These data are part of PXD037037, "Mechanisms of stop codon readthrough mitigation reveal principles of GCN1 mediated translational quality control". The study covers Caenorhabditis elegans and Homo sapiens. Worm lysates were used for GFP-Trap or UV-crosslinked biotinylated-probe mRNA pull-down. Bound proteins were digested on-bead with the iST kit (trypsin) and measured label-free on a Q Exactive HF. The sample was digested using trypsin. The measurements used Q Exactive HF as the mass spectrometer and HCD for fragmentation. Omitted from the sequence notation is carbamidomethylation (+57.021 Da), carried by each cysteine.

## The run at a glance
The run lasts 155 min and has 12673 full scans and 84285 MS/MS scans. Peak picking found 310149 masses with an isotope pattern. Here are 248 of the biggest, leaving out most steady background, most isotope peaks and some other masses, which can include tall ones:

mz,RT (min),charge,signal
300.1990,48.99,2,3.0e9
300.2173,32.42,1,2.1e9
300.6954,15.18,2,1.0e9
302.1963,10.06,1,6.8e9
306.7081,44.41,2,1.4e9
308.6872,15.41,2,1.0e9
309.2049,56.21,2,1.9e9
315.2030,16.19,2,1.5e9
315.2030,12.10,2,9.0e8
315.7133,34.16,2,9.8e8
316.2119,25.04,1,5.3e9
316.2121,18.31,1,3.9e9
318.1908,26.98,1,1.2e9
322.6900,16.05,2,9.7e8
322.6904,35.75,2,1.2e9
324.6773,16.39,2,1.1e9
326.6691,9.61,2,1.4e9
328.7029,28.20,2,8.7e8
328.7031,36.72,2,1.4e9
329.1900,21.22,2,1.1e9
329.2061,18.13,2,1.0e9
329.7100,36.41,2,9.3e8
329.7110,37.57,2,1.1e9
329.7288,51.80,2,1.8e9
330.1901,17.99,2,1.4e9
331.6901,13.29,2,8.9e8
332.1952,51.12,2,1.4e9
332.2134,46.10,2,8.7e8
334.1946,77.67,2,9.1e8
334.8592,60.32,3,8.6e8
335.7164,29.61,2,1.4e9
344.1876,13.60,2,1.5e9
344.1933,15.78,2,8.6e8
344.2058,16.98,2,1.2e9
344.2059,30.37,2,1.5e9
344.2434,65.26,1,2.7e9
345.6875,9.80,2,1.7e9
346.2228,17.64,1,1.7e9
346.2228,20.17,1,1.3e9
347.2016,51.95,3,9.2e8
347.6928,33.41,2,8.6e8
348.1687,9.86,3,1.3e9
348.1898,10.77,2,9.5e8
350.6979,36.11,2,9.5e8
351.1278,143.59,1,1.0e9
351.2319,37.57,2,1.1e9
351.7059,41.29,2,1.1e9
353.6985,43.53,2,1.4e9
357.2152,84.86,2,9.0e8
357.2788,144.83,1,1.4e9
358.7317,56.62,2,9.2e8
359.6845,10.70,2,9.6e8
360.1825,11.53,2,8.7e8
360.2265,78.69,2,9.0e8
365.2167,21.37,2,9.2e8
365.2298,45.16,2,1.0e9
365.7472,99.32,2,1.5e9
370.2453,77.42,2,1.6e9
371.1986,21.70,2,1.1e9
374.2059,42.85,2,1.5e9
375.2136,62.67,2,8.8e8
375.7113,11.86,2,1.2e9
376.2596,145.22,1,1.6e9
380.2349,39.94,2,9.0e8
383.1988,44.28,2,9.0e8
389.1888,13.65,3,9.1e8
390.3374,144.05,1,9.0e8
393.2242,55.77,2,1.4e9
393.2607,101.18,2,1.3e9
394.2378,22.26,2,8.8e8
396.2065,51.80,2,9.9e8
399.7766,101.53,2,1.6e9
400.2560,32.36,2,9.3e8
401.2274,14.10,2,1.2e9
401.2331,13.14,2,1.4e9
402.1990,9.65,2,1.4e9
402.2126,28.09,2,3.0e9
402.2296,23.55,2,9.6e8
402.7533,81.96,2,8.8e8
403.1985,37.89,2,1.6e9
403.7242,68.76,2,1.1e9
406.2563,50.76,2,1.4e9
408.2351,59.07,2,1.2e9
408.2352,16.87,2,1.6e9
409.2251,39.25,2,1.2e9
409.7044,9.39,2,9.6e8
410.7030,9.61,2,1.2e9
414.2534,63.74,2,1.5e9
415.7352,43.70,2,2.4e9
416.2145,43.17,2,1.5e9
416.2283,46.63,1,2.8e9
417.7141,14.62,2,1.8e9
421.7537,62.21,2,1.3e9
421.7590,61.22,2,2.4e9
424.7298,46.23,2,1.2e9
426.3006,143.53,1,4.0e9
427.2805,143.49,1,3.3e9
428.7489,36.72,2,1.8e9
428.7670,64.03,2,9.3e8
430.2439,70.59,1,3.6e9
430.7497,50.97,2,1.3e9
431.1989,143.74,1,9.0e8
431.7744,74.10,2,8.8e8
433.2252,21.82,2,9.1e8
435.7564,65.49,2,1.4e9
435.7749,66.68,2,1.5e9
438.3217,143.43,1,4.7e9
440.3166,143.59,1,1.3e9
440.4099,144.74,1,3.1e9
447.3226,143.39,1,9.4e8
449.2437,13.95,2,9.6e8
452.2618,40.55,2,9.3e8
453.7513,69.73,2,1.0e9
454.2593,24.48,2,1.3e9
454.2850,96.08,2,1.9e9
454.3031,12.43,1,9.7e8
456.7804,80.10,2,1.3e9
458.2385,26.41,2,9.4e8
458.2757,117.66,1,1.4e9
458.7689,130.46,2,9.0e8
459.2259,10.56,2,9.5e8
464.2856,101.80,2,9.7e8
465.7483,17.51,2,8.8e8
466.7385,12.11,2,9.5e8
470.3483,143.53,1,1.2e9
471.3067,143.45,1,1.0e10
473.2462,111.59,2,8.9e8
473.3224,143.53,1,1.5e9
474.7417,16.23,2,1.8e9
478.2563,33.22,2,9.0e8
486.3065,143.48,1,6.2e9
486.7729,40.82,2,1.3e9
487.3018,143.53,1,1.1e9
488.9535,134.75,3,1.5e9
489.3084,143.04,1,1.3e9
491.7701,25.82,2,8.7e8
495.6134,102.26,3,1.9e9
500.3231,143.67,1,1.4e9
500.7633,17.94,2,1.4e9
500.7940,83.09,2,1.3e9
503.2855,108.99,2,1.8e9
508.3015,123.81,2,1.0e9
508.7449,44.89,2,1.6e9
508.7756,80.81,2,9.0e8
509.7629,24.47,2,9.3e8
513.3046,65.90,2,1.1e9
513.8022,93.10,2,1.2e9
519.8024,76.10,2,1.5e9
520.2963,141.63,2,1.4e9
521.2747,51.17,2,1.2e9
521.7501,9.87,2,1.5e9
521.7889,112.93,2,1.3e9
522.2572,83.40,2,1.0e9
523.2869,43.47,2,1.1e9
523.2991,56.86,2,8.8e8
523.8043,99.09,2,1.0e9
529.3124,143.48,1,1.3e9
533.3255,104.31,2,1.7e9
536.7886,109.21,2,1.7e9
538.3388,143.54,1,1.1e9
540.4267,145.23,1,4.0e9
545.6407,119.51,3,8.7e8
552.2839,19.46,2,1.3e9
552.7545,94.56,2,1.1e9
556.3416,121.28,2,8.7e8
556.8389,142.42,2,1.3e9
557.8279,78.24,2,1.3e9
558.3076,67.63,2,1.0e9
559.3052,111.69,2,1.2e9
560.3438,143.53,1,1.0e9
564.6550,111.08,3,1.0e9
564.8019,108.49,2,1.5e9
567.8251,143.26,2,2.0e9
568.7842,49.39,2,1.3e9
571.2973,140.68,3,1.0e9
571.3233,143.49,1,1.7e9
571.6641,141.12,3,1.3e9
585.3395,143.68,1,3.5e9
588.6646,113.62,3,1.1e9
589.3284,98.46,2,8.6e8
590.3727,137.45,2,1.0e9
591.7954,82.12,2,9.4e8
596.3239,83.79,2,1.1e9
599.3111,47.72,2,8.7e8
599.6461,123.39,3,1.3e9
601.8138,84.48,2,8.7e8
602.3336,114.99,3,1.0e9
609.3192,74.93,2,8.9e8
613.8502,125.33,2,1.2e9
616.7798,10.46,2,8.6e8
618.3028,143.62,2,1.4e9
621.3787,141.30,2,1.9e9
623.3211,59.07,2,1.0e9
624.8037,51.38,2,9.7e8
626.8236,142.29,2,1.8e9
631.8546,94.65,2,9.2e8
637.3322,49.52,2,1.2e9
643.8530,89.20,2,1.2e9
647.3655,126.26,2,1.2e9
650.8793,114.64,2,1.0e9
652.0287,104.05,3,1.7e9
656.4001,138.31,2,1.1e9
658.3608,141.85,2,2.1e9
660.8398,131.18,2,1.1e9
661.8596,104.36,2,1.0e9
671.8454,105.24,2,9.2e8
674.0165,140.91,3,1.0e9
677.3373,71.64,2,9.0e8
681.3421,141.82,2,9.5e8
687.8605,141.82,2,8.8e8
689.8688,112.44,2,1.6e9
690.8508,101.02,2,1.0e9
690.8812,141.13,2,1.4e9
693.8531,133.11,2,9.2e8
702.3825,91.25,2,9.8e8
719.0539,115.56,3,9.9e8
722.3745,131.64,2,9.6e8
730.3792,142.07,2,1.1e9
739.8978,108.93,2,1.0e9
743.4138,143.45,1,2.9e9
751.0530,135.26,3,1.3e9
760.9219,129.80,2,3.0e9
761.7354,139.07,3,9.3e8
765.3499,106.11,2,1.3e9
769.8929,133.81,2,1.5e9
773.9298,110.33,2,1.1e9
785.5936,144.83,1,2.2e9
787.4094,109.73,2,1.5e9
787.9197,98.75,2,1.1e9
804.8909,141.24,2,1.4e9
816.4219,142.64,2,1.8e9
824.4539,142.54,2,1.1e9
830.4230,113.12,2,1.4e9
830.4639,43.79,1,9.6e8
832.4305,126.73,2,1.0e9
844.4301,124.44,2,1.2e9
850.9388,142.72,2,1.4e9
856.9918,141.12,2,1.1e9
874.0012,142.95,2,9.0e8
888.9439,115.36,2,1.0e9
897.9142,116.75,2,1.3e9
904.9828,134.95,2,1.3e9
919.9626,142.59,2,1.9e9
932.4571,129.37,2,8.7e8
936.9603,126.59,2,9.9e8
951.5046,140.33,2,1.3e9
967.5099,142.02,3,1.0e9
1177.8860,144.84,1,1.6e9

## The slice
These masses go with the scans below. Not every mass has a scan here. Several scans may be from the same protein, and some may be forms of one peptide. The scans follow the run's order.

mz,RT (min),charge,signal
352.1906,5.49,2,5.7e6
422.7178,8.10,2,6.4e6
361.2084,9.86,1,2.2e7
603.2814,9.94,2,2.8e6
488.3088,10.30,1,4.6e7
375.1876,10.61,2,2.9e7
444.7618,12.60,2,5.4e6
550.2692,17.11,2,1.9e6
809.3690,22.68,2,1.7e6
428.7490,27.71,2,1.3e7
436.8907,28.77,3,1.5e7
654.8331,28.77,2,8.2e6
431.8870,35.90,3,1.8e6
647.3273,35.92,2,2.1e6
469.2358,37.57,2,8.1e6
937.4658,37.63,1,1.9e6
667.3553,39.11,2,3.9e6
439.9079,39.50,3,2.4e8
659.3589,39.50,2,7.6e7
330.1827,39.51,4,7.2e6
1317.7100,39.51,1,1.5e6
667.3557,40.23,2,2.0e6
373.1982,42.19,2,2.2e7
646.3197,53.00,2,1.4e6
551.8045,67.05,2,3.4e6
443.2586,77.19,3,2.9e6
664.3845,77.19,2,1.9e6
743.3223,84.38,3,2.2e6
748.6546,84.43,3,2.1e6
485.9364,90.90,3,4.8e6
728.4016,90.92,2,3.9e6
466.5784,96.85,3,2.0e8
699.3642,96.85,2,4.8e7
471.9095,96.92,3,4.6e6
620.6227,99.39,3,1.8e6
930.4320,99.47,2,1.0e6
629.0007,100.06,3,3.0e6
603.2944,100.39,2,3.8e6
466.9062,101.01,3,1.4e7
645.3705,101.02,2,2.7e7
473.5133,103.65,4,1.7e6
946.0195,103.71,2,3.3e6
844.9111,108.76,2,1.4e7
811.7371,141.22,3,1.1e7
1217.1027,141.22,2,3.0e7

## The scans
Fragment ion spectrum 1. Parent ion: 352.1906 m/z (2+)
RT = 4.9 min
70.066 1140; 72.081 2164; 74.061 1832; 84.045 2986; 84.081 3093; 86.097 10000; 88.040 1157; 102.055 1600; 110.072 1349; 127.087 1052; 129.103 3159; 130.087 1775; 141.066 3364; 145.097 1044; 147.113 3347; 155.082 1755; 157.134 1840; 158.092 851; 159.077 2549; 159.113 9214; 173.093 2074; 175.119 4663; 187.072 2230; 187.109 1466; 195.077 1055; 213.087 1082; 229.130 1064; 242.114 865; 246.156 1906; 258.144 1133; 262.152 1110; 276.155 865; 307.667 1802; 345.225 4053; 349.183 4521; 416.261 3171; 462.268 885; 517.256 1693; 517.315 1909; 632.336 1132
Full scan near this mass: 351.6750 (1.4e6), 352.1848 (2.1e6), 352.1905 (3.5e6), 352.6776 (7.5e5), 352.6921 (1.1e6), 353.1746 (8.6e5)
Likeliest peptide: ADTAVAR, 0.99
Fragment ions:
72.081,immonium V
74.061,immonium T
88.040,immonium D
158.092,y1-NH3
159.077,a2
175.119,y1
187.072,b2
229.130,y2-NH3
246.156,y2
307.667,y6-H2O 2+
345.225,y3
416.261,y4
517.315,y5
632.336,y6

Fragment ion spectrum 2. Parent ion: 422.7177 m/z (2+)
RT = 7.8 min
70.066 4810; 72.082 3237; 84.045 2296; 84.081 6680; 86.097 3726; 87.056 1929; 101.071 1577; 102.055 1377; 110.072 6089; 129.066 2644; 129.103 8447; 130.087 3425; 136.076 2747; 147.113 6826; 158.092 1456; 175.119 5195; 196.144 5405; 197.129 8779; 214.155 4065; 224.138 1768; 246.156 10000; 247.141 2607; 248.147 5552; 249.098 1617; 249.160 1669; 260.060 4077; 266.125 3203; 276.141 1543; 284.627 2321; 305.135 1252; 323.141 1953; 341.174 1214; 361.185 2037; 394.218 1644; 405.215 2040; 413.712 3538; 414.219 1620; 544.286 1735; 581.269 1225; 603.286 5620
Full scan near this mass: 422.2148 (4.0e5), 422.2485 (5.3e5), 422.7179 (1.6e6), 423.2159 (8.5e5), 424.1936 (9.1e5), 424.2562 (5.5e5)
Likeliest peptide: QINQDAR, 0.98
Fragment ions:
84.045,immonium Q-NH3
86.097,immonium L/I
87.056,immonium N
101.071,a1
158.092,y1-NH3
175.119,y1
214.155,a2
224.138,b2-H2O
246.156,y2
361.185,y3
413.712,p-H2O 2+
581.269,b5-H2O
603.286,y5

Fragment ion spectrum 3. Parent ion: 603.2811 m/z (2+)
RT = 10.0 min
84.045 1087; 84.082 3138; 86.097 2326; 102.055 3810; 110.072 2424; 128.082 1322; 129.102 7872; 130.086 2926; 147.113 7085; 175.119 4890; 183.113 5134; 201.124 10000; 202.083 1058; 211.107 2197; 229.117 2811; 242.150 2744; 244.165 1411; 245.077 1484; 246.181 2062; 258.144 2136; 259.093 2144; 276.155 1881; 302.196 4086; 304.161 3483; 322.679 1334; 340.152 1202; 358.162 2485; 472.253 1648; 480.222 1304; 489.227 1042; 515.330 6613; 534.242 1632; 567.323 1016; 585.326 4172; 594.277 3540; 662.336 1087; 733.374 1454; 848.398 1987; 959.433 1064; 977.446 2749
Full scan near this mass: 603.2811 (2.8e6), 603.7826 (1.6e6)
Likeliest peptide: EVEDAKEEEK, 0.99
Fragment ions:
84.045,immonium E-H2O
84.082,immonium K-NH3
102.055,a1
129.102,y1-H2O
130.086,y1-NH3
147.113,y1
201.124,a2
211.107,b2-H2O
229.117,b2
245.077,ED internal
258.144,y2-H2O
259.093,EE internal
276.155,y2
340.152,b3-H2O
358.162,b3
480.222,y8-H2O 2+
489.227,y8 2+
534.242,y4
594.277,p-H2O 2+
662.336,y5
733.374,y6
848.398,y7
959.433,y8-H2O
977.446,y8

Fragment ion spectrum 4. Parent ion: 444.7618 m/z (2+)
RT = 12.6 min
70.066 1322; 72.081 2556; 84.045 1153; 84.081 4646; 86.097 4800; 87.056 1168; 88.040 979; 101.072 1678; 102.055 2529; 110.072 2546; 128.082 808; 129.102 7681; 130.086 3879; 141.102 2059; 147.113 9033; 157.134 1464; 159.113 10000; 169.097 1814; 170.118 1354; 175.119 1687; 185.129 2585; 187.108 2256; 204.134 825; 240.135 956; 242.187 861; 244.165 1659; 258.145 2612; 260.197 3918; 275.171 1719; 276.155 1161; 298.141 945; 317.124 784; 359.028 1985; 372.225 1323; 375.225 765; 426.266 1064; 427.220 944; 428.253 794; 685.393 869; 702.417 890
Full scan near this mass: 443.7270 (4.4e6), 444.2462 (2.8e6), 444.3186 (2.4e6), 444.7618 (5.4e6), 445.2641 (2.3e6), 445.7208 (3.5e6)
Likeliest peptide: VSQKELGK, 0.55; SVKIEQGK, 0.05
More than one sequence is compatible with the scan.
Fragment ions (first sequence):
72.081,immonium V
84.045,immonium E-H2O
84.081,immonium K-NH3
86.097,immonium L/I
101.072,immonium Q
102.055,immonium E
129.102,y1-H2O
130.086,y1-NH3
147.113,y1
159.113,a2
169.097,b2-H2O
187.108,b2
204.134,y2
240.135,KE-H2O internal
258.145,KE internal
298.141,b3-NH3
428.253,y4-H2O
685.393,b6
702.417,y6

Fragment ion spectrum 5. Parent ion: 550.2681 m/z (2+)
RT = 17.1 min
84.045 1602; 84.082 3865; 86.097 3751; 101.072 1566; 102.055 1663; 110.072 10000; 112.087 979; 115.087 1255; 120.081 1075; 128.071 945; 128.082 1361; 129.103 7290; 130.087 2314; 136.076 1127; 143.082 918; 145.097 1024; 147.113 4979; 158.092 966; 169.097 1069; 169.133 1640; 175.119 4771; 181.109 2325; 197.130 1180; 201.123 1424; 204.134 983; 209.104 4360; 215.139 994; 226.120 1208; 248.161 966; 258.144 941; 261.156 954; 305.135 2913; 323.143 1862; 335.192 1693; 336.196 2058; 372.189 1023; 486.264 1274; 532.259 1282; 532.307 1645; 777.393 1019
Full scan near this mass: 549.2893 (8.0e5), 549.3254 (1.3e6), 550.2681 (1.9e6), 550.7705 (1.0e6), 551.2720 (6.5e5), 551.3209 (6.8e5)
Likeliest peptide: HANP(+15.99)FQQNK, 0.60
Fragment ions:
84.045,immonium Q-NH3
84.082,immonium K-NH3
101.072,immonium Q
110.072,immonium H
120.081,immonium F
129.103,y1-H2O
130.087,y1-NH3
147.113,y1
181.109,a2
209.104,b2
261.156,y2
305.135,b3-H2O
323.143,b3
372.189,y3-NH3
777.393,y6

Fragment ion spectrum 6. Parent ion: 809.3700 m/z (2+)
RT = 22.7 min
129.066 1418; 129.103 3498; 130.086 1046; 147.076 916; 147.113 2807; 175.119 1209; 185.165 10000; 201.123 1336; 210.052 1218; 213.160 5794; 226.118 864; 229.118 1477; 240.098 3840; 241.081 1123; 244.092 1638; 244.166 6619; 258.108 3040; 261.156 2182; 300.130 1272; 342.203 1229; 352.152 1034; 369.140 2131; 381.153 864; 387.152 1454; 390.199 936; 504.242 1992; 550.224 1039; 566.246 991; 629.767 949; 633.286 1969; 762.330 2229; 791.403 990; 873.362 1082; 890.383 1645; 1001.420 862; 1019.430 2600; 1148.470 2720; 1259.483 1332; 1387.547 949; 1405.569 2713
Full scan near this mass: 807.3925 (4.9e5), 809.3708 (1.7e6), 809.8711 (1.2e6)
Likeliest peptide: IVEQEEQEENENK, 0.99
Fragment ions:
129.103,y1-H2O
130.086,y1-NH3
147.113,y1
185.165,a2
201.123,VE-CO internal
213.160,b2
229.118,VE internal
240.098,EQ-H2O internal
244.092,EN internal
258.108,EQ internal
261.156,y2
342.203,b3
369.140,EQE-H2O internal
387.152,EQE internal
390.199,y3
504.242,y4
629.767,y10-H2O 2+
633.286,y5
762.330,y6
873.362,y7-NH3
890.383,y7
1001.420,y8-H2O
1019.430,y8
1148.470,y9
1405.569,y11

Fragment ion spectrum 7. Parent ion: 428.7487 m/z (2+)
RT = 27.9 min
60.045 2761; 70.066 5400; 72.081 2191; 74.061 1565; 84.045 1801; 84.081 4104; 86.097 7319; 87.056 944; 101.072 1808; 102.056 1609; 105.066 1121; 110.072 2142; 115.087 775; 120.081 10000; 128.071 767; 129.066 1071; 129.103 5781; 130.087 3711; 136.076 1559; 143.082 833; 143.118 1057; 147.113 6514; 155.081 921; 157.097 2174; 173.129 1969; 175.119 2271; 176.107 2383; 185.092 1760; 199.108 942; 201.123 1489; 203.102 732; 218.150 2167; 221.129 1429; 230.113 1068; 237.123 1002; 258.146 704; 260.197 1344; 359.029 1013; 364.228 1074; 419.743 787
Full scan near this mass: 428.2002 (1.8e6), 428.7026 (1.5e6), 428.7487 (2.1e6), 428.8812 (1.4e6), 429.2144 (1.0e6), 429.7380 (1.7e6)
Likeliest peptide: unidentified

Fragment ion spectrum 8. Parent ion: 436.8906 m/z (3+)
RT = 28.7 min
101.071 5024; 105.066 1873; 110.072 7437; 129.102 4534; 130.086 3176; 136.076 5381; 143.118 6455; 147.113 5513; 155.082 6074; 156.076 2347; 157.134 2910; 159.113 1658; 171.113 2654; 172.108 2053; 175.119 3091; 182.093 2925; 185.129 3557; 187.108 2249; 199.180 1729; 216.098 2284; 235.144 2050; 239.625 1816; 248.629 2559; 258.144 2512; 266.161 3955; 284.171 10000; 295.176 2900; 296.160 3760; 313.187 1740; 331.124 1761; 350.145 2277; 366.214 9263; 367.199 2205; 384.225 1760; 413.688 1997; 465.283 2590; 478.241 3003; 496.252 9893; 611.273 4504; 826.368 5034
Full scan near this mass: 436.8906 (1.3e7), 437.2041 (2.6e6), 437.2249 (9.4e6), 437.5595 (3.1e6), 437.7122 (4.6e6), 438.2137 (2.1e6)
Likeliest peptide: QALAVSQDPDHK, 0.99
Fragment ions:
101.071,a1
110.072,immonium H
129.102,y1-H2O
130.086,y1-NH3
143.118,AV-CO internal
147.113,y1
157.134,AL-CO internal
159.113,VS-CO internal
171.113,AV internal
172.108,a2
182.093,b2-H2O
185.129,AL internal
187.108,VS internal
216.098,SQ internal
239.625,y4-H2O 2+
248.629,y4 2+
258.144,AVS internal
266.161,y2-H2O
284.171,y2
295.176,b3-H2O
296.160,b3-NH3
313.187,b3
331.124,SQD internal
350.145,PDH internal
366.214,b4-H2O
367.199,b4-NH3
384.225,b4
413.688,y7 2+
465.283,b5-H2O
478.241,y4-H2O
496.252,y4
611.273,y5
826.368,y7

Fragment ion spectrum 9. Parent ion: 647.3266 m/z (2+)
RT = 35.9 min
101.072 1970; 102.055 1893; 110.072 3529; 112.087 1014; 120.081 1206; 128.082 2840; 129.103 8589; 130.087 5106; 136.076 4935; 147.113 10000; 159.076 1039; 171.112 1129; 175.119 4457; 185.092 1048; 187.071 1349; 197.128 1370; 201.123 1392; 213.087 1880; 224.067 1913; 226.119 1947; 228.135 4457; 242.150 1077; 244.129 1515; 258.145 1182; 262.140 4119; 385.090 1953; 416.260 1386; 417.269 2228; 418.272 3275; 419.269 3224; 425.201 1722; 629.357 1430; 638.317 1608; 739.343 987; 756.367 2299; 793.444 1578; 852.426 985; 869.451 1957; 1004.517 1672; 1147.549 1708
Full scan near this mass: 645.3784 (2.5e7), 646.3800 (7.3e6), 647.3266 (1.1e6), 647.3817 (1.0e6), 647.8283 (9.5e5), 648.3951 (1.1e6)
Likeliest peptide: QLNRDELYDK, 0.99
Fragment ions:
101.072,a1
102.055,immonium E
112.087,immonium R-NH3
129.103,y1-H2O
130.087,y1-NH3
136.076,immonium Y
147.113,y1
228.135,LN internal
242.150,b2
244.129,y2-H2O
262.140,y2
425.201,y3
638.317,p-H2O 2+
739.343,b6-NH3
756.367,b6
852.426,b7-NH3
869.451,b7
1147.549,b9

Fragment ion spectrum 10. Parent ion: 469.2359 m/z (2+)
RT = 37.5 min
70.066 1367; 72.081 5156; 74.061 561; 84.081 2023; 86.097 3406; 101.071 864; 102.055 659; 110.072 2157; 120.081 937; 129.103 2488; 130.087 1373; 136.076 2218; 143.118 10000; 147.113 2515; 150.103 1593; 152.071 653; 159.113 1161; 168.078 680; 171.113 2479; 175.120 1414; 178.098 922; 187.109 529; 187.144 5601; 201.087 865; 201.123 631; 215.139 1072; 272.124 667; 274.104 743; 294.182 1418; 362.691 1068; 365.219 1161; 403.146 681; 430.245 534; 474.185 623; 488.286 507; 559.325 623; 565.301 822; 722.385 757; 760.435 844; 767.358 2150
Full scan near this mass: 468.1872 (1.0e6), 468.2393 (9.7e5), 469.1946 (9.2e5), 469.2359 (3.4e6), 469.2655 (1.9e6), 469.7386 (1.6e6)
Likeliest peptide: AVSDAEAFK, 0.99
Fragment ions:
72.081,immonium V
84.081,immonium K-NH3
102.055,immonium E
120.081,immonium F
129.103,y1-H2O
130.087,y1-NH3
143.118,a2
147.113,y1
159.113,VS-CO internal
171.113,b2
187.109,VS internal
201.087,AE internal
272.124,AEA internal
274.104,SDA internal
294.182,y2
365.219,y3
403.146,SDAE internal
565.301,y5
767.358,y7

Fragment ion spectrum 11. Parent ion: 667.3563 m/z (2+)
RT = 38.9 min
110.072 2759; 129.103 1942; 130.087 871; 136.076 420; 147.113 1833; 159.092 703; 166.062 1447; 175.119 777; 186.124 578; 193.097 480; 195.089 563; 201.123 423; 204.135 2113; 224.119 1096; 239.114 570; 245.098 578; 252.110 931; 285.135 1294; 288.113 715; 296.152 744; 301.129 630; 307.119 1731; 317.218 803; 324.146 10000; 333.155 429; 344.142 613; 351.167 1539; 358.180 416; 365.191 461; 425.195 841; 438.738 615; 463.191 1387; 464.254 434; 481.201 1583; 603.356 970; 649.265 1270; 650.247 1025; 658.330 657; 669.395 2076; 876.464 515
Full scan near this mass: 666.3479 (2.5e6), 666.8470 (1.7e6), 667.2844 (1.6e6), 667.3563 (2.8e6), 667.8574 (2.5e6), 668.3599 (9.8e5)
Likeliest peptide: FHH(+15.99)NIPPSALGK, 0.25; FH(+15.99)HNIPPSALGK, 0.10
Too few site-determining ions to place the modification firmly.
Fragment ions (first sequence):
110.072,immonium H
129.103,y1-H2O
130.087,y1-NH3
147.113,y1
186.124,y2-H2O
204.135,y2
285.135,b2
317.218,y3
669.395,y7

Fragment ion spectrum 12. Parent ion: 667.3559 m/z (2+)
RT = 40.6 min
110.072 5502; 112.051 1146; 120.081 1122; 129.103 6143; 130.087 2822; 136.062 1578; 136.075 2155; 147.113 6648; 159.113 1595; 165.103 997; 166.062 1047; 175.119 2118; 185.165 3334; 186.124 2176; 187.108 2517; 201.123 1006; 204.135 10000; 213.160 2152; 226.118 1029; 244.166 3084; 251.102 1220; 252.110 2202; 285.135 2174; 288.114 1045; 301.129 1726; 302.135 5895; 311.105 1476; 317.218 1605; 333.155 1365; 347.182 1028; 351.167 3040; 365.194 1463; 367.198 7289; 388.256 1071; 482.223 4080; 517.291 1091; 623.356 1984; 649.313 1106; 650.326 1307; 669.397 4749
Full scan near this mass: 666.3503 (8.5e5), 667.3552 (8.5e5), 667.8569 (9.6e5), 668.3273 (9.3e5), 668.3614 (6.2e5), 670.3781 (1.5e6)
Likeliest peptide: FH(+15.99)HNIPPSALGK, 0.60; FHH(+15.99)NIPPSALGK, 0.10
Too few site-determining ions to place the modification firmly.
Fragment ions (first sequence):
110.072,immonium H
120.081,immonium F
129.103,y1-H2O
130.087,y1-NH3
147.113,y1
186.124,y2-H2O
187.108,y2-NH3
204.135,y2
301.129,b2
317.218,y3
365.194,HNI internal
388.256,y4
517.291,y10 2+
669.397,y7

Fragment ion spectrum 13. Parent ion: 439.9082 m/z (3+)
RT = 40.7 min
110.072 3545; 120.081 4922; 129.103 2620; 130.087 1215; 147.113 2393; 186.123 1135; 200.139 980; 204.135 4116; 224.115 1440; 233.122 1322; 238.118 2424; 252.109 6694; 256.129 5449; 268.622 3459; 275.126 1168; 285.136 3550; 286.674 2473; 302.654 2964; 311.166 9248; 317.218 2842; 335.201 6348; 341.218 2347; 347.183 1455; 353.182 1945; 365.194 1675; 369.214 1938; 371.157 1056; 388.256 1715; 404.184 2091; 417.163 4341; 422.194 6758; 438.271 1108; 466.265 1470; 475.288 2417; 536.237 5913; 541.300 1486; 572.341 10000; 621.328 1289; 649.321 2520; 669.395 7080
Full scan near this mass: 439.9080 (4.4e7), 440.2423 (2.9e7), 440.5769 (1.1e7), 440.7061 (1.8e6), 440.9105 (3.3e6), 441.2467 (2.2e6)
Likeliest peptide: FHHNIPPSALGK, 0.99
Fragment ions:
110.072,immonium H
120.081,immonium F
129.103,y1-H2O
130.087,y1-NH3
147.113,y1
186.123,y2-H2O
204.135,y2
224.115,HN-CO internal
238.118,PSA-H2O internal
252.109,HN internal
256.129,PSA internal
268.622,b4 2+
275.126,HH internal
285.136,b2
286.674,y6 2+
317.218,y3
335.201,y7 2+
353.182,PPSA internal
365.194,HNI internal
369.214,PSAL internal
388.256,y4
404.184,b3-H2O
422.194,b3
466.265,PPSAL internal
475.288,y5
536.237,b4
572.341,y6
621.328,a5
649.321,b5
669.395,y7

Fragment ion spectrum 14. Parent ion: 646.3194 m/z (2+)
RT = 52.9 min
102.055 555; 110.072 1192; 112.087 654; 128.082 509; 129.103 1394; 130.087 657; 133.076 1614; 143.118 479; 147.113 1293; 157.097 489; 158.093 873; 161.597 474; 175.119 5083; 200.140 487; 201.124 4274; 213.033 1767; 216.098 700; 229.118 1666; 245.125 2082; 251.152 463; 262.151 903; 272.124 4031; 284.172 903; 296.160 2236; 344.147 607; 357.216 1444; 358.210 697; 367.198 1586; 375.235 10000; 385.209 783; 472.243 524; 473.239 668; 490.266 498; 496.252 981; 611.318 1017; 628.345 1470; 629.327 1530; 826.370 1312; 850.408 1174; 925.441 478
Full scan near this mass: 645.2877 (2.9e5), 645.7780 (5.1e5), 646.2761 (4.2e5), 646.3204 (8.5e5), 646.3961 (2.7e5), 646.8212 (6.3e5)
Relative to scan 8, the neutral mass is about 17.03 Da lighter. Recurring here: that scan's y1, y2, y4 and y7. Shifted by that mass: that scan's b3 to 296.160, b4 to 367.198.
Likeliest peptide: (-17.03)-QALAVSQDPDHK, 0.99
Fragment ions:
110.072,immonium H
129.103,y1-H2O
130.087,y1-NH3
147.113,y1
284.172,y2
296.160,b3
367.198,b4
496.252,y4
826.370,y7
925.441,y8

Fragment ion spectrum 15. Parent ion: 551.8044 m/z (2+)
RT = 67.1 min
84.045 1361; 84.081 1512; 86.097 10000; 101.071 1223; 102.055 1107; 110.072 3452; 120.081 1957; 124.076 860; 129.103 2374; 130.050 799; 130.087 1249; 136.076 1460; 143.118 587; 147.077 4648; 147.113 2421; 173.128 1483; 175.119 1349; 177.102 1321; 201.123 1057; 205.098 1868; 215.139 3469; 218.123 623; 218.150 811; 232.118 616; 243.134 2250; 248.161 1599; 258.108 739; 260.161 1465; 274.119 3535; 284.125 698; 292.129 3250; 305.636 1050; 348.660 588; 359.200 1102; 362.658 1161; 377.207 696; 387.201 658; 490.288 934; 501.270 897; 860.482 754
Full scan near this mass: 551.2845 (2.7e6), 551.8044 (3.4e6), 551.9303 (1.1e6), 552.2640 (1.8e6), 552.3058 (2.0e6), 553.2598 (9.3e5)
Likeliest peptide: LEEQILETK, 0.99
Fragment ions:
84.045,immonium E-H2O
84.081,immonium K-NH3
86.097,immonium L/I
101.071,immonium Q
102.055,immonium E
129.103,y1-H2O
130.087,y1-NH3
147.113,y1
215.139,a2
243.134,b2
248.161,y2
377.207,y3
490.288,y4
860.482,y7

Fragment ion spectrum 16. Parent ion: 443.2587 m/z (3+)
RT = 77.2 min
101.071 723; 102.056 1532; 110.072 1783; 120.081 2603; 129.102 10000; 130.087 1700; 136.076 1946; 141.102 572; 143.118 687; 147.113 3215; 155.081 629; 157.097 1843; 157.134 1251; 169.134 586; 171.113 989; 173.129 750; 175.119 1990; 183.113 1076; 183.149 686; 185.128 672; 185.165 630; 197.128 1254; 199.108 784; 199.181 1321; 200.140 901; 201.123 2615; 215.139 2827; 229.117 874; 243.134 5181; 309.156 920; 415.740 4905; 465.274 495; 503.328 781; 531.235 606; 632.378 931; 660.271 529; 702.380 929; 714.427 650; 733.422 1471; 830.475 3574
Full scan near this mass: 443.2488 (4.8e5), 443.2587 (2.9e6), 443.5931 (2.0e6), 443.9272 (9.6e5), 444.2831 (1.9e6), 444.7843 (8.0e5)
Likeliest peptide: GVLEVPTESIRK, 0.99
Fragment ions:
102.056,immonium E
129.102,a2
130.087,y1-NH3
147.113,y1
157.097,b2
169.134,VP-CO internal
171.113,PT-CO internal
173.129,SI-CO internal
183.113,SI-H2O internal
197.128,VP internal
199.108,PT internal
200.140,y3-NH3 2+
201.123,SI internal
215.139,LE-CO internal
229.117,EV internal
243.134,LE internal
415.740,y7 2+
465.274,y8 2+
503.328,y4
632.378,y5
733.422,y6
830.475,y7

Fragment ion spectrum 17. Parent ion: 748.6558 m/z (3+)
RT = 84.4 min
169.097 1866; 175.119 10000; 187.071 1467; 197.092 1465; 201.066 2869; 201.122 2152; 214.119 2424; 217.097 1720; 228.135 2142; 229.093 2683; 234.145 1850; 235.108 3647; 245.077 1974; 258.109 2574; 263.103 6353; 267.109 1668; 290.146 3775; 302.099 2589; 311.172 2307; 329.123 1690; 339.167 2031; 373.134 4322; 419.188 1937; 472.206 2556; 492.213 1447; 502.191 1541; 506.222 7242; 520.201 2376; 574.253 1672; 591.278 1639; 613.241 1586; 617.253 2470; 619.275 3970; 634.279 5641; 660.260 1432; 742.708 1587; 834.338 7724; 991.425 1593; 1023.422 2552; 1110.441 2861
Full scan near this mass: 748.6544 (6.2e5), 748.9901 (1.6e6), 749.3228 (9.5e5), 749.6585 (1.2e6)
Likeliest peptide: FDEGAVVNNSTSGGGW(+31.99)QSEDR, 0.80
Fragment ions:
175.119,y1
187.071,EG internal
214.119,VN internal
228.135,GAV internal
229.093,NN internal
235.108,a2
245.077,DE internal
258.109,EGA internal
263.103,b2
290.146,y2
302.099,DEG internal
373.134,DEGA internal
419.188,y3
492.213,a5
502.191,b5-H2O
506.222,y4
520.201,b5
591.278,a6
617.253,y5-NH3
619.275,b6
634.279,y5
834.338,y6-H2O
991.425,y19 2+
1023.422,y9
1110.441,y10

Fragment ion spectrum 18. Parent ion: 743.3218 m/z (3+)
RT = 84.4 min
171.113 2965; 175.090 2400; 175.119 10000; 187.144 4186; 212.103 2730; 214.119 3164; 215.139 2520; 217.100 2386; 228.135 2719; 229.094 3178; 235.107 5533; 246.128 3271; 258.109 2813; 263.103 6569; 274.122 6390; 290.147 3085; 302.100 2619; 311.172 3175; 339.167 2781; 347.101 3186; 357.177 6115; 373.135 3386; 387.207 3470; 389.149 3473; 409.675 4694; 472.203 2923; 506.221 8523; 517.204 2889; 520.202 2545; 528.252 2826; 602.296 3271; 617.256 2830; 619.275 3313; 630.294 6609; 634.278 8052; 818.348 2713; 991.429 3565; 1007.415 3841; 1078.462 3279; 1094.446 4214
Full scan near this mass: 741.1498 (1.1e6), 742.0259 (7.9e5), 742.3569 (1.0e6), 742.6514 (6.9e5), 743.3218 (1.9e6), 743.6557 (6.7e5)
Likeliest peptide: FDEGAVVNNSTSGGGW(+15.99)QSEDR, 0.35
Fragment ions:
171.113,AV internal
175.119,y1
214.119,VN internal
228.135,GAV internal
229.094,NN internal
235.107,a2
258.109,EGA internal
263.103,b2
290.147,y2
302.100,DEG internal
357.177,EGAV internal
373.135,DEGA internal
409.675,y6-H2O 2+
506.221,y4
520.202,b5
617.256,y5-NH3
619.275,b6
634.278,y5
818.348,y6-H2O
1007.415,y9
1094.446,y10

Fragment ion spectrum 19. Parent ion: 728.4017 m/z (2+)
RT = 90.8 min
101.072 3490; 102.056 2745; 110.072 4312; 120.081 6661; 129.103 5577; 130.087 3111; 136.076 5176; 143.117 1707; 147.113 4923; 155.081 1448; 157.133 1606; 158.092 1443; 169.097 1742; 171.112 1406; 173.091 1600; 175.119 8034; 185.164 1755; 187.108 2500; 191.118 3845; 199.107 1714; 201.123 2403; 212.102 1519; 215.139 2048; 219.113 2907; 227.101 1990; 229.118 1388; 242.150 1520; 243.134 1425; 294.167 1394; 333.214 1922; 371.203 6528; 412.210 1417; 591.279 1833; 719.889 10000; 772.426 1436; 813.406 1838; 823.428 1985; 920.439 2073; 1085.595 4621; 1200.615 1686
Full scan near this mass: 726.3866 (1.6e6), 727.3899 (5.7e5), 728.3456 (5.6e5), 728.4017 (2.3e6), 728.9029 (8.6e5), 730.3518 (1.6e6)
Likeliest peptide: RVDLAEEIQQVR, 0.90
Fragment ions:
101.072,immonium Q
102.056,immonium E
158.092,y1-NH3
175.119,y1
371.203,b3
719.889,p-NH3 2+
772.426,y6
813.406,b7
1085.595,y9
1200.615,y10

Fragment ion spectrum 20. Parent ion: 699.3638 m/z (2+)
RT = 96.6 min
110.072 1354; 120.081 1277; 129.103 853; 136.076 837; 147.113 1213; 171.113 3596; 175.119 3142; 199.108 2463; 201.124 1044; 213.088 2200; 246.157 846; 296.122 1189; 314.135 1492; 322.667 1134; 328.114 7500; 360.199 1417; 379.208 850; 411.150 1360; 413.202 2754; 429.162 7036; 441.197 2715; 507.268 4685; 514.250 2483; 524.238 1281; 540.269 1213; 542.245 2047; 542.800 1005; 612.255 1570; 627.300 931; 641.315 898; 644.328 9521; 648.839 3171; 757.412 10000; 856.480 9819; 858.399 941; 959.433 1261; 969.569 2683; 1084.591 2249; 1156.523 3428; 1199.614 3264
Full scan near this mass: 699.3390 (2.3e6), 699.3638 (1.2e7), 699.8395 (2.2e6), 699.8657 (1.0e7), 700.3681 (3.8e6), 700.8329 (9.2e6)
Likeliest peptide: TPDDIVLHFNAR, 0.99
Fragment ions:
110.072,immonium H
120.081,immonium F
171.113,a2
175.119,y1
199.108,b2
213.088,PD internal
246.157,y2
296.122,b3-H2O
314.135,b3
328.114,PDD internal
360.199,y3
379.208,y6 2+
411.150,b4-H2O
429.162,b4
441.197,PDDI internal
507.268,y4
514.250,a5
524.238,b5-H2O
540.269,PDDIV internal
542.245,b5
542.800,y9 2+
627.300,y5-NH3
641.315,b6
644.328,y5
648.839,y11 2+
757.412,y6
856.480,y7
969.569,y8
1084.591,y9
1199.614,y10

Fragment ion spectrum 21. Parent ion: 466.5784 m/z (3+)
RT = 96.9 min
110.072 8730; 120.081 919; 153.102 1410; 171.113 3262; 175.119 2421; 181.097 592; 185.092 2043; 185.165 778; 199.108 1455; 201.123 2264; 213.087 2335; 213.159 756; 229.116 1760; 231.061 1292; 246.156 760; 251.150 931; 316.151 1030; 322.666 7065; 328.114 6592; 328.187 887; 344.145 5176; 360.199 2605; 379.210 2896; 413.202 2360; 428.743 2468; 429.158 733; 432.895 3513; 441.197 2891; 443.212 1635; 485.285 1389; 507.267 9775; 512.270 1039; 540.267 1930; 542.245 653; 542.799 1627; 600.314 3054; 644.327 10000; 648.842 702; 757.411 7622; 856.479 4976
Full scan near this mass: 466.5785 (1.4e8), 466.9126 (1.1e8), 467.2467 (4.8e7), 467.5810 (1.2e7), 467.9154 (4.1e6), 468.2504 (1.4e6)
Same neutral mass as scan 20, at another charge and at about the same time. The peaks in common include that scan's y3, y4, y5, y6, y6 2+, y7, y9 2+ and y11 2+.
Likeliest peptide: TPDDIVLHFNAR, 0.99
Fragment ions:
110.072,immonium H
120.081,immonium F
171.113,a2
175.119,y1
181.097,b2-H2O
185.092,PD-CO internal
185.165,IV-CO internal
199.108,b2
201.123,DI-CO internal
213.087,PD internal
213.159,IV internal
229.116,DI internal
231.061,DD internal
246.156,y2
251.150,LH internal
322.666,y5 2+
328.114,PDD internal
328.187,DIV internal
344.145,DDI internal
360.199,y3
379.210,y6 2+
428.743,y7 2+
429.158,b4
432.895,y11 3+
441.197,PDDI internal
443.212,DDIV internal
485.285,y8 2+
507.267,y4
540.267,PDDIV internal
542.245,b5
542.799,y9 2+
600.314,y10 2+
644.327,y5
648.842,y11 2+
757.411,y6
856.479,y7

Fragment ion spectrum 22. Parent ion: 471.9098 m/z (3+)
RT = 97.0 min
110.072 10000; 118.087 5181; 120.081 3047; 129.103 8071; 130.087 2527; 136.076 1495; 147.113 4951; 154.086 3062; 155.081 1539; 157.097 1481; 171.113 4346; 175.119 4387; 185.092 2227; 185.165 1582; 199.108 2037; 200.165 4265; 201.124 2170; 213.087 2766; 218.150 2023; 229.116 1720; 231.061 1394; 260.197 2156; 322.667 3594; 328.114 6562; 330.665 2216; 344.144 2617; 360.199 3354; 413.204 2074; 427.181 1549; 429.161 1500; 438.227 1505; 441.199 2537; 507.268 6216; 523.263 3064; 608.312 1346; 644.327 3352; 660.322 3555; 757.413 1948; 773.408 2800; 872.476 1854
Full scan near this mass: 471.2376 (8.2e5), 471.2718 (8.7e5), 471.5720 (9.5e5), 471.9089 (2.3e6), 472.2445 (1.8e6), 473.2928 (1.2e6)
Compared with scan 21, the neutral mass is about 15.99 Da heavier. Shared peaks include that scan's b2, b4, y1, y3 and y4. Shifted by that mass, divided by the ion's charge: that scan's y5 to 660.322, y5 2+ to 330.665, y6 to 773.408, y7 to 872.476, y10 2+ to 608.312.
Likeliest peptide: TPDDIVLH(+15.99)FNAR, 0.75
Fragment ions:
110.072,immonium H
120.081,immonium F
171.113,a2
175.119,y1
199.108,b2
328.114,PDD internal
330.665,y5 2+
344.144,DDI internal
360.199,y3
429.161,b4
438.227,y11 3+
441.199,PDDI internal
507.268,y4
608.312,y10 2+
660.322,y5
773.408,y6
872.476,y7

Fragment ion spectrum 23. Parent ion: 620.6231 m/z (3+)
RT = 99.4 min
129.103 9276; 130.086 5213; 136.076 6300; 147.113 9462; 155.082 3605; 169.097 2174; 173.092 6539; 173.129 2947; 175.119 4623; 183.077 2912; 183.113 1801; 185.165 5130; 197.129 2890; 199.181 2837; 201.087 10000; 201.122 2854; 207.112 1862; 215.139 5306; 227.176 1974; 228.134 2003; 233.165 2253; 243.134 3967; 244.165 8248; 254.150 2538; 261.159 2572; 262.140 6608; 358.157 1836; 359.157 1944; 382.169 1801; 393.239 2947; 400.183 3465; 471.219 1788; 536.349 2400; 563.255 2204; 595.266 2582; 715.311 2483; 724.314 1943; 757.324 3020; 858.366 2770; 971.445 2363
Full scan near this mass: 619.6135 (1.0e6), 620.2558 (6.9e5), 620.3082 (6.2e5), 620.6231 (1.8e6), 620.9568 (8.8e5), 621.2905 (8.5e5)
Likeliest peptide: EAVIEEAM(+15.99)LTHGWDDK, 0.99
Fragment ions:
129.103,y1-H2O
130.086,y1-NH3
147.113,y1
173.092,a2
183.077,b2-H2O
197.129,LT-H2O internal
201.087,b2
215.139,LT internal
243.134,IE internal
262.140,y2
359.157,y3-H2O
563.255,y4
595.266,y10 2+
715.311,y12-H2O 2+
724.314,y12 2+
757.324,y6
858.366,y7
971.445,y8

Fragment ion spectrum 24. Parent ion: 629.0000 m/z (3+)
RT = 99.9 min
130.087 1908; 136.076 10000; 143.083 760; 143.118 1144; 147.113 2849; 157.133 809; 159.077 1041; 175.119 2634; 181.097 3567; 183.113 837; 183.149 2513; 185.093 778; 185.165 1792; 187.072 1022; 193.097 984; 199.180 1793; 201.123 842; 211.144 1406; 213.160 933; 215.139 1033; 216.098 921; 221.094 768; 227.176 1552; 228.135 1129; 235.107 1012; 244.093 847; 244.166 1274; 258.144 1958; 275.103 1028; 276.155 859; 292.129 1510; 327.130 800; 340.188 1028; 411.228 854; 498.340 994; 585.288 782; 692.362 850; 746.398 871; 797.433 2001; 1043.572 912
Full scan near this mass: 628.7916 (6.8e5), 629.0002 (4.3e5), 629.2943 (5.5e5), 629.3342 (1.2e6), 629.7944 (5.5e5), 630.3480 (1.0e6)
Likeliest peptide: YQPLEALVDREPAQQK, 0.60
Fragment ions:
130.087,y1-NH3
136.076,immonium Y
147.113,y1
258.144,y2-NH3
275.103,b2-NH3
292.129,b2
340.188,PLE internal
692.362,y12 2+
797.433,y14 2+

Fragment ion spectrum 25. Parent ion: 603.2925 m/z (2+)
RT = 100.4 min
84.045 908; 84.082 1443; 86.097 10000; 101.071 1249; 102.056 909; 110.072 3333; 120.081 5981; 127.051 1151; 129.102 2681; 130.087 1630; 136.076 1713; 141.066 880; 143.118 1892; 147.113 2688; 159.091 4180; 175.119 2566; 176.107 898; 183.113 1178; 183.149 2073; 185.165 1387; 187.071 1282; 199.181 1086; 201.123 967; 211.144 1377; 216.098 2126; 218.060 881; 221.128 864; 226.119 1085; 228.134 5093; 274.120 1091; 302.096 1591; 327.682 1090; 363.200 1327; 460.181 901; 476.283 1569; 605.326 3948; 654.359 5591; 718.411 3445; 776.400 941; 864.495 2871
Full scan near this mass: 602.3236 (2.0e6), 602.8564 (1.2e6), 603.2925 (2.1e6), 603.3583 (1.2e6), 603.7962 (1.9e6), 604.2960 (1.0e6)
Likeliest peptide: ADDWIEISTR, 0.99
Fragment ions:
84.045,immonium E-H2O
86.097,immonium L/I
102.056,immonium E
159.091,immonium W
175.119,y1
187.071,b2
302.096,b3
363.200,y3
476.283,y4
605.326,y5
718.411,y6

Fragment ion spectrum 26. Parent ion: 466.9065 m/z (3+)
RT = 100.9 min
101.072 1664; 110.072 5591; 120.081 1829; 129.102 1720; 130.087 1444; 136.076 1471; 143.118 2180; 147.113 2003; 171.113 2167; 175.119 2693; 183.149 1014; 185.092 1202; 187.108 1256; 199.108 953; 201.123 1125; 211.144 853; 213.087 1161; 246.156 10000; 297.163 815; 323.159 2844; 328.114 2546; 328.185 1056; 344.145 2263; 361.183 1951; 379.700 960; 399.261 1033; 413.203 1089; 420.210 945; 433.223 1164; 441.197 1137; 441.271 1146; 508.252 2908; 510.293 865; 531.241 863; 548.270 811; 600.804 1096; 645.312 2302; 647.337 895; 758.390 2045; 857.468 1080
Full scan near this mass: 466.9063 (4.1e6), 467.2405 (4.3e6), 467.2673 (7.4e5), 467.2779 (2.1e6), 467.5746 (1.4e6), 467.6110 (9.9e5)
Relative to scan 21, this peptide measures about 0.98 Da heavier. Shared peaks include scan 21's b2, y1 and y2. Moved by the same mass, divided by the ion's charge: that scan's y3 to 361.183, y4 to 508.252, y5 to 645.312, y5 2+ to 323.159, y6 to 758.390.
Likeliest peptide: TPDDIVLHFN(+0.98)AR, 0.99
Fragment ions:
110.072,immonium H
120.081,immonium F
171.113,a2
175.119,y1
185.092,PD-CO internal
199.108,b2
213.087,PD internal
246.156,y2
323.159,y5 2+
328.114,PDD internal
328.185,DIV internal
344.145,DDI internal
361.183,y3
379.700,y6 2+
433.223,y11 3+
441.197,PDDI internal
441.271,DIVL internal
508.252,y4
600.804,y10 2+
645.312,y5
758.390,y6
857.468,y7

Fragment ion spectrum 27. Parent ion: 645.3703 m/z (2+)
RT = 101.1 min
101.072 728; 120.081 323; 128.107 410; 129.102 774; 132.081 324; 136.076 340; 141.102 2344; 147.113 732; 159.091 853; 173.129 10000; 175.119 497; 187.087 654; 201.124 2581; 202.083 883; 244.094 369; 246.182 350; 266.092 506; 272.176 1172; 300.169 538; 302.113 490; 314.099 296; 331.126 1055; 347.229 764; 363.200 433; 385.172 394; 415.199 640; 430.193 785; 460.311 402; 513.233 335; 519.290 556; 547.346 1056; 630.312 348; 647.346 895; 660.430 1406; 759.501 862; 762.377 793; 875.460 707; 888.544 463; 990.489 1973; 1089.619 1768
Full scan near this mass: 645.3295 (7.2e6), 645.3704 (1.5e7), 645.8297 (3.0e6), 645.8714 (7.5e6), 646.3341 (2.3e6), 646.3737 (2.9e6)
Likeliest peptide: TVSNEVISLTVK, 0.99
Fragment ions:
129.102,y1-H2O
147.113,y1
173.129,a2
201.124,b2
202.083,SN internal
244.094,NE internal
246.182,y2
331.126,SNE internal
347.229,y3
385.172,b4-NH3
430.193,VSNE internal
460.311,y4
513.233,b5-H2O
547.346,y5
630.312,b6
660.430,y6
759.501,y7
888.544,y8
1089.619,y10

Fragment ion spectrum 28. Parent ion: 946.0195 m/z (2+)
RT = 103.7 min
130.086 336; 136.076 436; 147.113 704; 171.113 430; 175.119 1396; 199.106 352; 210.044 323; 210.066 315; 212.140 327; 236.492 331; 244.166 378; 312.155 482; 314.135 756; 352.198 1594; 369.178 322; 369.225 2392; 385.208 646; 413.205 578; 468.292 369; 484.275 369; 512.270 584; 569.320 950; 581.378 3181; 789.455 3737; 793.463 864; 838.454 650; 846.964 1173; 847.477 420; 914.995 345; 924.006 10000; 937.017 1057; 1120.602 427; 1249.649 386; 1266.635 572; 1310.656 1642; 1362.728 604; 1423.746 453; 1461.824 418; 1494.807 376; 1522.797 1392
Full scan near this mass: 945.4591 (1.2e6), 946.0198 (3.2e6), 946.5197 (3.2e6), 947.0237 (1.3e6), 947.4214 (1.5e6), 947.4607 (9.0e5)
Likeliest peptide: TPDVVLETSRPDIVPPR, 0.99
Fragment ions:
171.113,a2
175.119,y1
199.106,b2
312.155,PDV internal
314.135,b3
352.198,y3-NH3
369.225,y3
385.208,a4
413.205,b4
468.292,y4
484.275,a5
512.270,b5
569.320,y10 2+
581.378,y5
789.455,y14 2+
793.463,y7
838.454,y15-NH3 2+
846.964,y15 2+
937.017,p-H2O 2+
1120.602,y10-NH3
1249.649,y11-NH3
1310.656,b12
1362.728,y12-NH3
1423.746,b13
1461.824,y13-NH3
1494.807,a14
1522.797,b14

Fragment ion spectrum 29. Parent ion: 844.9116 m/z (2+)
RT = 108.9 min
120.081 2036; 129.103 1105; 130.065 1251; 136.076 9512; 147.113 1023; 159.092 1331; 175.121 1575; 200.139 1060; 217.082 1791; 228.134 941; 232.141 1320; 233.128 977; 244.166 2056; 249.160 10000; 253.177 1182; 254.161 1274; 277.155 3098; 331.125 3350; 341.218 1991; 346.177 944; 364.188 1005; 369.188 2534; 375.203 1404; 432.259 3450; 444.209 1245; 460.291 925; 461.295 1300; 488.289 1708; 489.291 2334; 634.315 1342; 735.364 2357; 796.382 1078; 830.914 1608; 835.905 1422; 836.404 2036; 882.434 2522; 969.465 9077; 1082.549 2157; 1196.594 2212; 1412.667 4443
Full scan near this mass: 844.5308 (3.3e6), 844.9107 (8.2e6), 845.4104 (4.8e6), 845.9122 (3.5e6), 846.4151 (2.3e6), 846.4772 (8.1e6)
Likeliest peptide: YISENISFTSDSIGR, 0.99
Fragment ions:
120.081,immonium F
136.076,immonium Y
175.121,y1
200.139,NI-CO internal
217.082,SE internal
228.134,NI internal
232.141,y2
249.160,a2
277.155,b2
331.125,SEN internal
346.177,b3-H2O
364.188,b3
432.259,y4
444.209,ISEN internal
634.315,y6
735.364,y7
835.905,p-H2O 2+
836.404,p-NH3 2+
882.434,y8
969.465,y9
1082.549,y10
1196.594,y11
1412.667,y13

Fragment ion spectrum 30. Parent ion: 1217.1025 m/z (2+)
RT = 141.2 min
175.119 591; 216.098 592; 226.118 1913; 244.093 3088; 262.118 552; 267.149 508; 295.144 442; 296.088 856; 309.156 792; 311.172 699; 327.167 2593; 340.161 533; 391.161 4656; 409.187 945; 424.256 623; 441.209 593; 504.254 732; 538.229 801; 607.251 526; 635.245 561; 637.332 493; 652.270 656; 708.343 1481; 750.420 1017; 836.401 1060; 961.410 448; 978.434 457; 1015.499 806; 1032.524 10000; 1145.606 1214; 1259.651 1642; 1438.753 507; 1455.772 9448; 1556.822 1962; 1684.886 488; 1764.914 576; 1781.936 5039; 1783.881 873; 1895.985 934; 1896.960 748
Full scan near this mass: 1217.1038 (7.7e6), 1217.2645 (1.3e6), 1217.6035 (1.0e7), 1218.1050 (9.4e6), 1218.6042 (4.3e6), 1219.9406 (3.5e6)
Likeliest peptide: NEFFNPQTPVNIPVQGFSNGAR, 0.99
Fragment ions:
175.119,y1
216.098,a2
226.118,PQ internal
244.093,b2
262.118,FN internal
267.149,FF-CO internal
295.144,FF internal
309.156,PQT-H2O internal
311.172,PVN internal
327.167,PQT internal
340.161,NPQ internal
391.161,b3
409.187,FFN internal
424.256,PVNI internal
441.209,NPQT internal
504.254,y5
538.229,b4
635.245,b5-NH3
637.332,PQTPVN internal
652.270,b5
708.343,y7
836.401,y8
961.410,b8-NH3
978.434,b8
1015.499,y10-NH3
1032.524,y10
1145.606,y11
1259.651,y12
1438.753,y14-NH3
1455.772,y14
1556.822,y15
1684.886,y16
1764.914,y17-NH3
1781.936,y17
1895.985,y18

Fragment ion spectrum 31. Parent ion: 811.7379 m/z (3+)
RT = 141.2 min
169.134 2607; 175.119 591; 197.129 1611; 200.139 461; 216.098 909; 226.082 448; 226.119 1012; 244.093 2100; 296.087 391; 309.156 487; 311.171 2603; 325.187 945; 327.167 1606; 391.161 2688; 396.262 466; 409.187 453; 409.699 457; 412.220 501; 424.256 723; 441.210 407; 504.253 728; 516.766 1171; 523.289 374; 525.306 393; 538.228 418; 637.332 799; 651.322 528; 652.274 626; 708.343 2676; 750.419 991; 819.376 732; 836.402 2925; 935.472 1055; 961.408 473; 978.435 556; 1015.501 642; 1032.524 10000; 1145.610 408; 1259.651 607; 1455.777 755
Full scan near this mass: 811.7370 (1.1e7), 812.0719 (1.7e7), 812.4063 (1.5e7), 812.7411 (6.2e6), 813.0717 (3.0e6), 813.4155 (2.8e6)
Same neutral mass as scan 30, in a different charge state and at about the same time. The peaks in common include that scan's y1, y5, y7, y8, y10, y11, y12 and y14.
Likeliest peptide: NEFFNPQTPVNIPVQGFSNGAR, 0.99
Fragment ions:
169.134,PV-CO internal
175.119,y1
197.129,PV internal
216.098,a2
226.082,b2-H2O
226.119,PQ internal
244.093,b2
309.156,PQT-H2O internal
311.171,PVN internal
325.187,NIP internal
327.167,PQT internal
391.161,b3
409.187,FFN internal
409.699,y8-H2O 2+
412.220,TPVN internal
424.256,PVNI internal
441.210,NPQT internal
504.253,y5
516.766,y10 2+
523.289,PQTPV internal
538.228,b4
637.332,PQTPVN internal
651.322,y6
652.274,b5
708.343,y7
819.376,y8-NH3
836.402,y8
935.472,y9
961.408,b8-NH3
978.435,b8
1015.501,y10-NH3
1032.524,y10
1145.610,y11
1259.651,y12
1455.777,y14

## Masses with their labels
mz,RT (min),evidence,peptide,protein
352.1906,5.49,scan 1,ADTAVAR,rpl-35A
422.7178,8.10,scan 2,QINQDAR,eat-3
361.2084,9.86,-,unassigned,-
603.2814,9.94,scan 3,EVEDAKEEEK,tgn-38
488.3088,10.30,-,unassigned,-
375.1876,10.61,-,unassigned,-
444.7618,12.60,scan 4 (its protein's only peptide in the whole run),VSQKELGK (uncertain),"Major facilitator superfamily (MFS) profile domain-containing protein (A0A0M9JJ95), if the peptide is right (rests on one peptide)"
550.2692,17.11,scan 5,HANP(+15.99)FQQNK (uncertain),"lec-6, if the peptide is right"
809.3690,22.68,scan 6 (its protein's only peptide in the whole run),IVEQEEQEENENK,Protein ORF59 (C9IY33) (rests on one peptide)
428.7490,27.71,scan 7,unassigned,-
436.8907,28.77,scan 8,QALAVSQDPDHK,copb-2
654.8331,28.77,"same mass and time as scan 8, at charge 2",QALAVSQDPDHK,copb-2
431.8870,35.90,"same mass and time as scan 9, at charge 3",QLNRDELYDK,eat-3
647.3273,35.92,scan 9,QLNRDELYDK,eat-3
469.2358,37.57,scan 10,AVSDAEAFK,Ribosome biogenesis protein NSA2 homolog (G5EFH0)
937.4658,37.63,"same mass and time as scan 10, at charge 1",AVSDAEAFK,Ribosome biogenesis protein NSA2 homolog (G5EFH0)
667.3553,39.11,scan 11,FHH(+15.99)NIPPSALGK (only a guess),"rpl-35A, if the peptide is right"
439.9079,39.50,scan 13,FHHNIPPSALGK,rpl-35A
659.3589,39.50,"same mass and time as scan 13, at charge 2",FHHNIPPSALGK,rpl-35A
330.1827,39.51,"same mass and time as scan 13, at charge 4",FHHNIPPSALGK,rpl-35A
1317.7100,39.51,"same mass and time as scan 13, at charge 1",FHHNIPPSALGK,rpl-35A
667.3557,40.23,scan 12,FH(+15.99)HNIPPSALGK (uncertain),"rpl-35A, if the peptide is right"
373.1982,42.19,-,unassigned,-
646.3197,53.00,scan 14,(-17.03)-QALAVSQDPDHK,copb-2
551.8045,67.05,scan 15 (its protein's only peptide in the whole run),LEEQILETK,arrd-14 (rests on one peptide)
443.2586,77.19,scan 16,GVLEVPTESIRK,eat-3
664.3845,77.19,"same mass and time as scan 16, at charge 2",GVLEVPTESIRK,eat-3
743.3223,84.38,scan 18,FDEGAVVNNSTSGGGW(+15.99)QSEDR (only a guess),"lec-6, if the peptide is right"
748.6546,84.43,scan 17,FDEGAVVNNSTSGGGW(+31.99)QSEDR (uncertain),"lec-6, if the peptide is right"
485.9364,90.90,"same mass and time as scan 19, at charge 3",RVDLAEEIQQVR,eat-3
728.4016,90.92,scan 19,RVDLAEEIQQVR,eat-3
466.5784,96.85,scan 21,TPDDIVLHFNAR,lec-6
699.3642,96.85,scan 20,TPDDIVLHFNAR,lec-6
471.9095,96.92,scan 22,TPDDIVLH(+15.99)FNAR (uncertain),"lec-6, if the peptide is right"
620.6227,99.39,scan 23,EAVIEEAM(+15.99)LTHGWDDK,eat-3
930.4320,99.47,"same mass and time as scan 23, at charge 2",EAVIEEAM(+15.99)LTHGWDDK,eat-3
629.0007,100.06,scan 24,YQPLEALVDREPAQQK (uncertain),"aagr-4, if the peptide is right"
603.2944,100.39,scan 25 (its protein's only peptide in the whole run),ADDWIEISTR,tRNA-dihydrouridine(47) synthase [NAD(P)(+)] (Q9TYN2) (rests on one peptide)
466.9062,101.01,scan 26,TPDDIVLHFN(+0.98)AR,lec-6
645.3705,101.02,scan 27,TVSNEVISLTVK,eat-3
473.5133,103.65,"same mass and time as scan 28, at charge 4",TPDVVLETSRPDIVPPR,copb-2
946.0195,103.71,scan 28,TPDVVLETSRPDIVPPR,copb-2
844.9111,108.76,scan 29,YISENISFTSDSIGR,cct-1
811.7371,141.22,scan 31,NEFFNPQTPVNIPVQGFSNGAR,lec-6
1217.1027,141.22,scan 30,NEFFNPQTPVNIPVQGFSNGAR,lec-6

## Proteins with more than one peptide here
- Scans 1 and 13: 2 peptides of Large ribosomal subunit protein eL33 (rpl-35A, P49180). These scans cover residues 2-8 and 102-113 of its 124 residues. Scans 11 and 12 may belong here too.
- Scans 2, 9, 16, 19, 23 and 27: 6 peptides of Dynamin-like GTPase OPA1, mitochondrial (eat-3, Q18965). These scans cover residues 375-386, 586-595, 683-689, 703-718, 826-837 and 935-946 of its 964 residues.
- Scans 8, 14 and 28: 2 peptides of Probable coatomer subunit beta' (copb-2, Q20168). These scans cover residues 632-643 and 935-951 of its 1000 residues.
- Scans 20, 21, 26, 30 and 31: 2 peptides of Galectin (lec-6, Q9N384). These scans cover residues 12-33 and 53-64 of its 146 residues. Scans 5, 17, 18 and 22 may belong here too.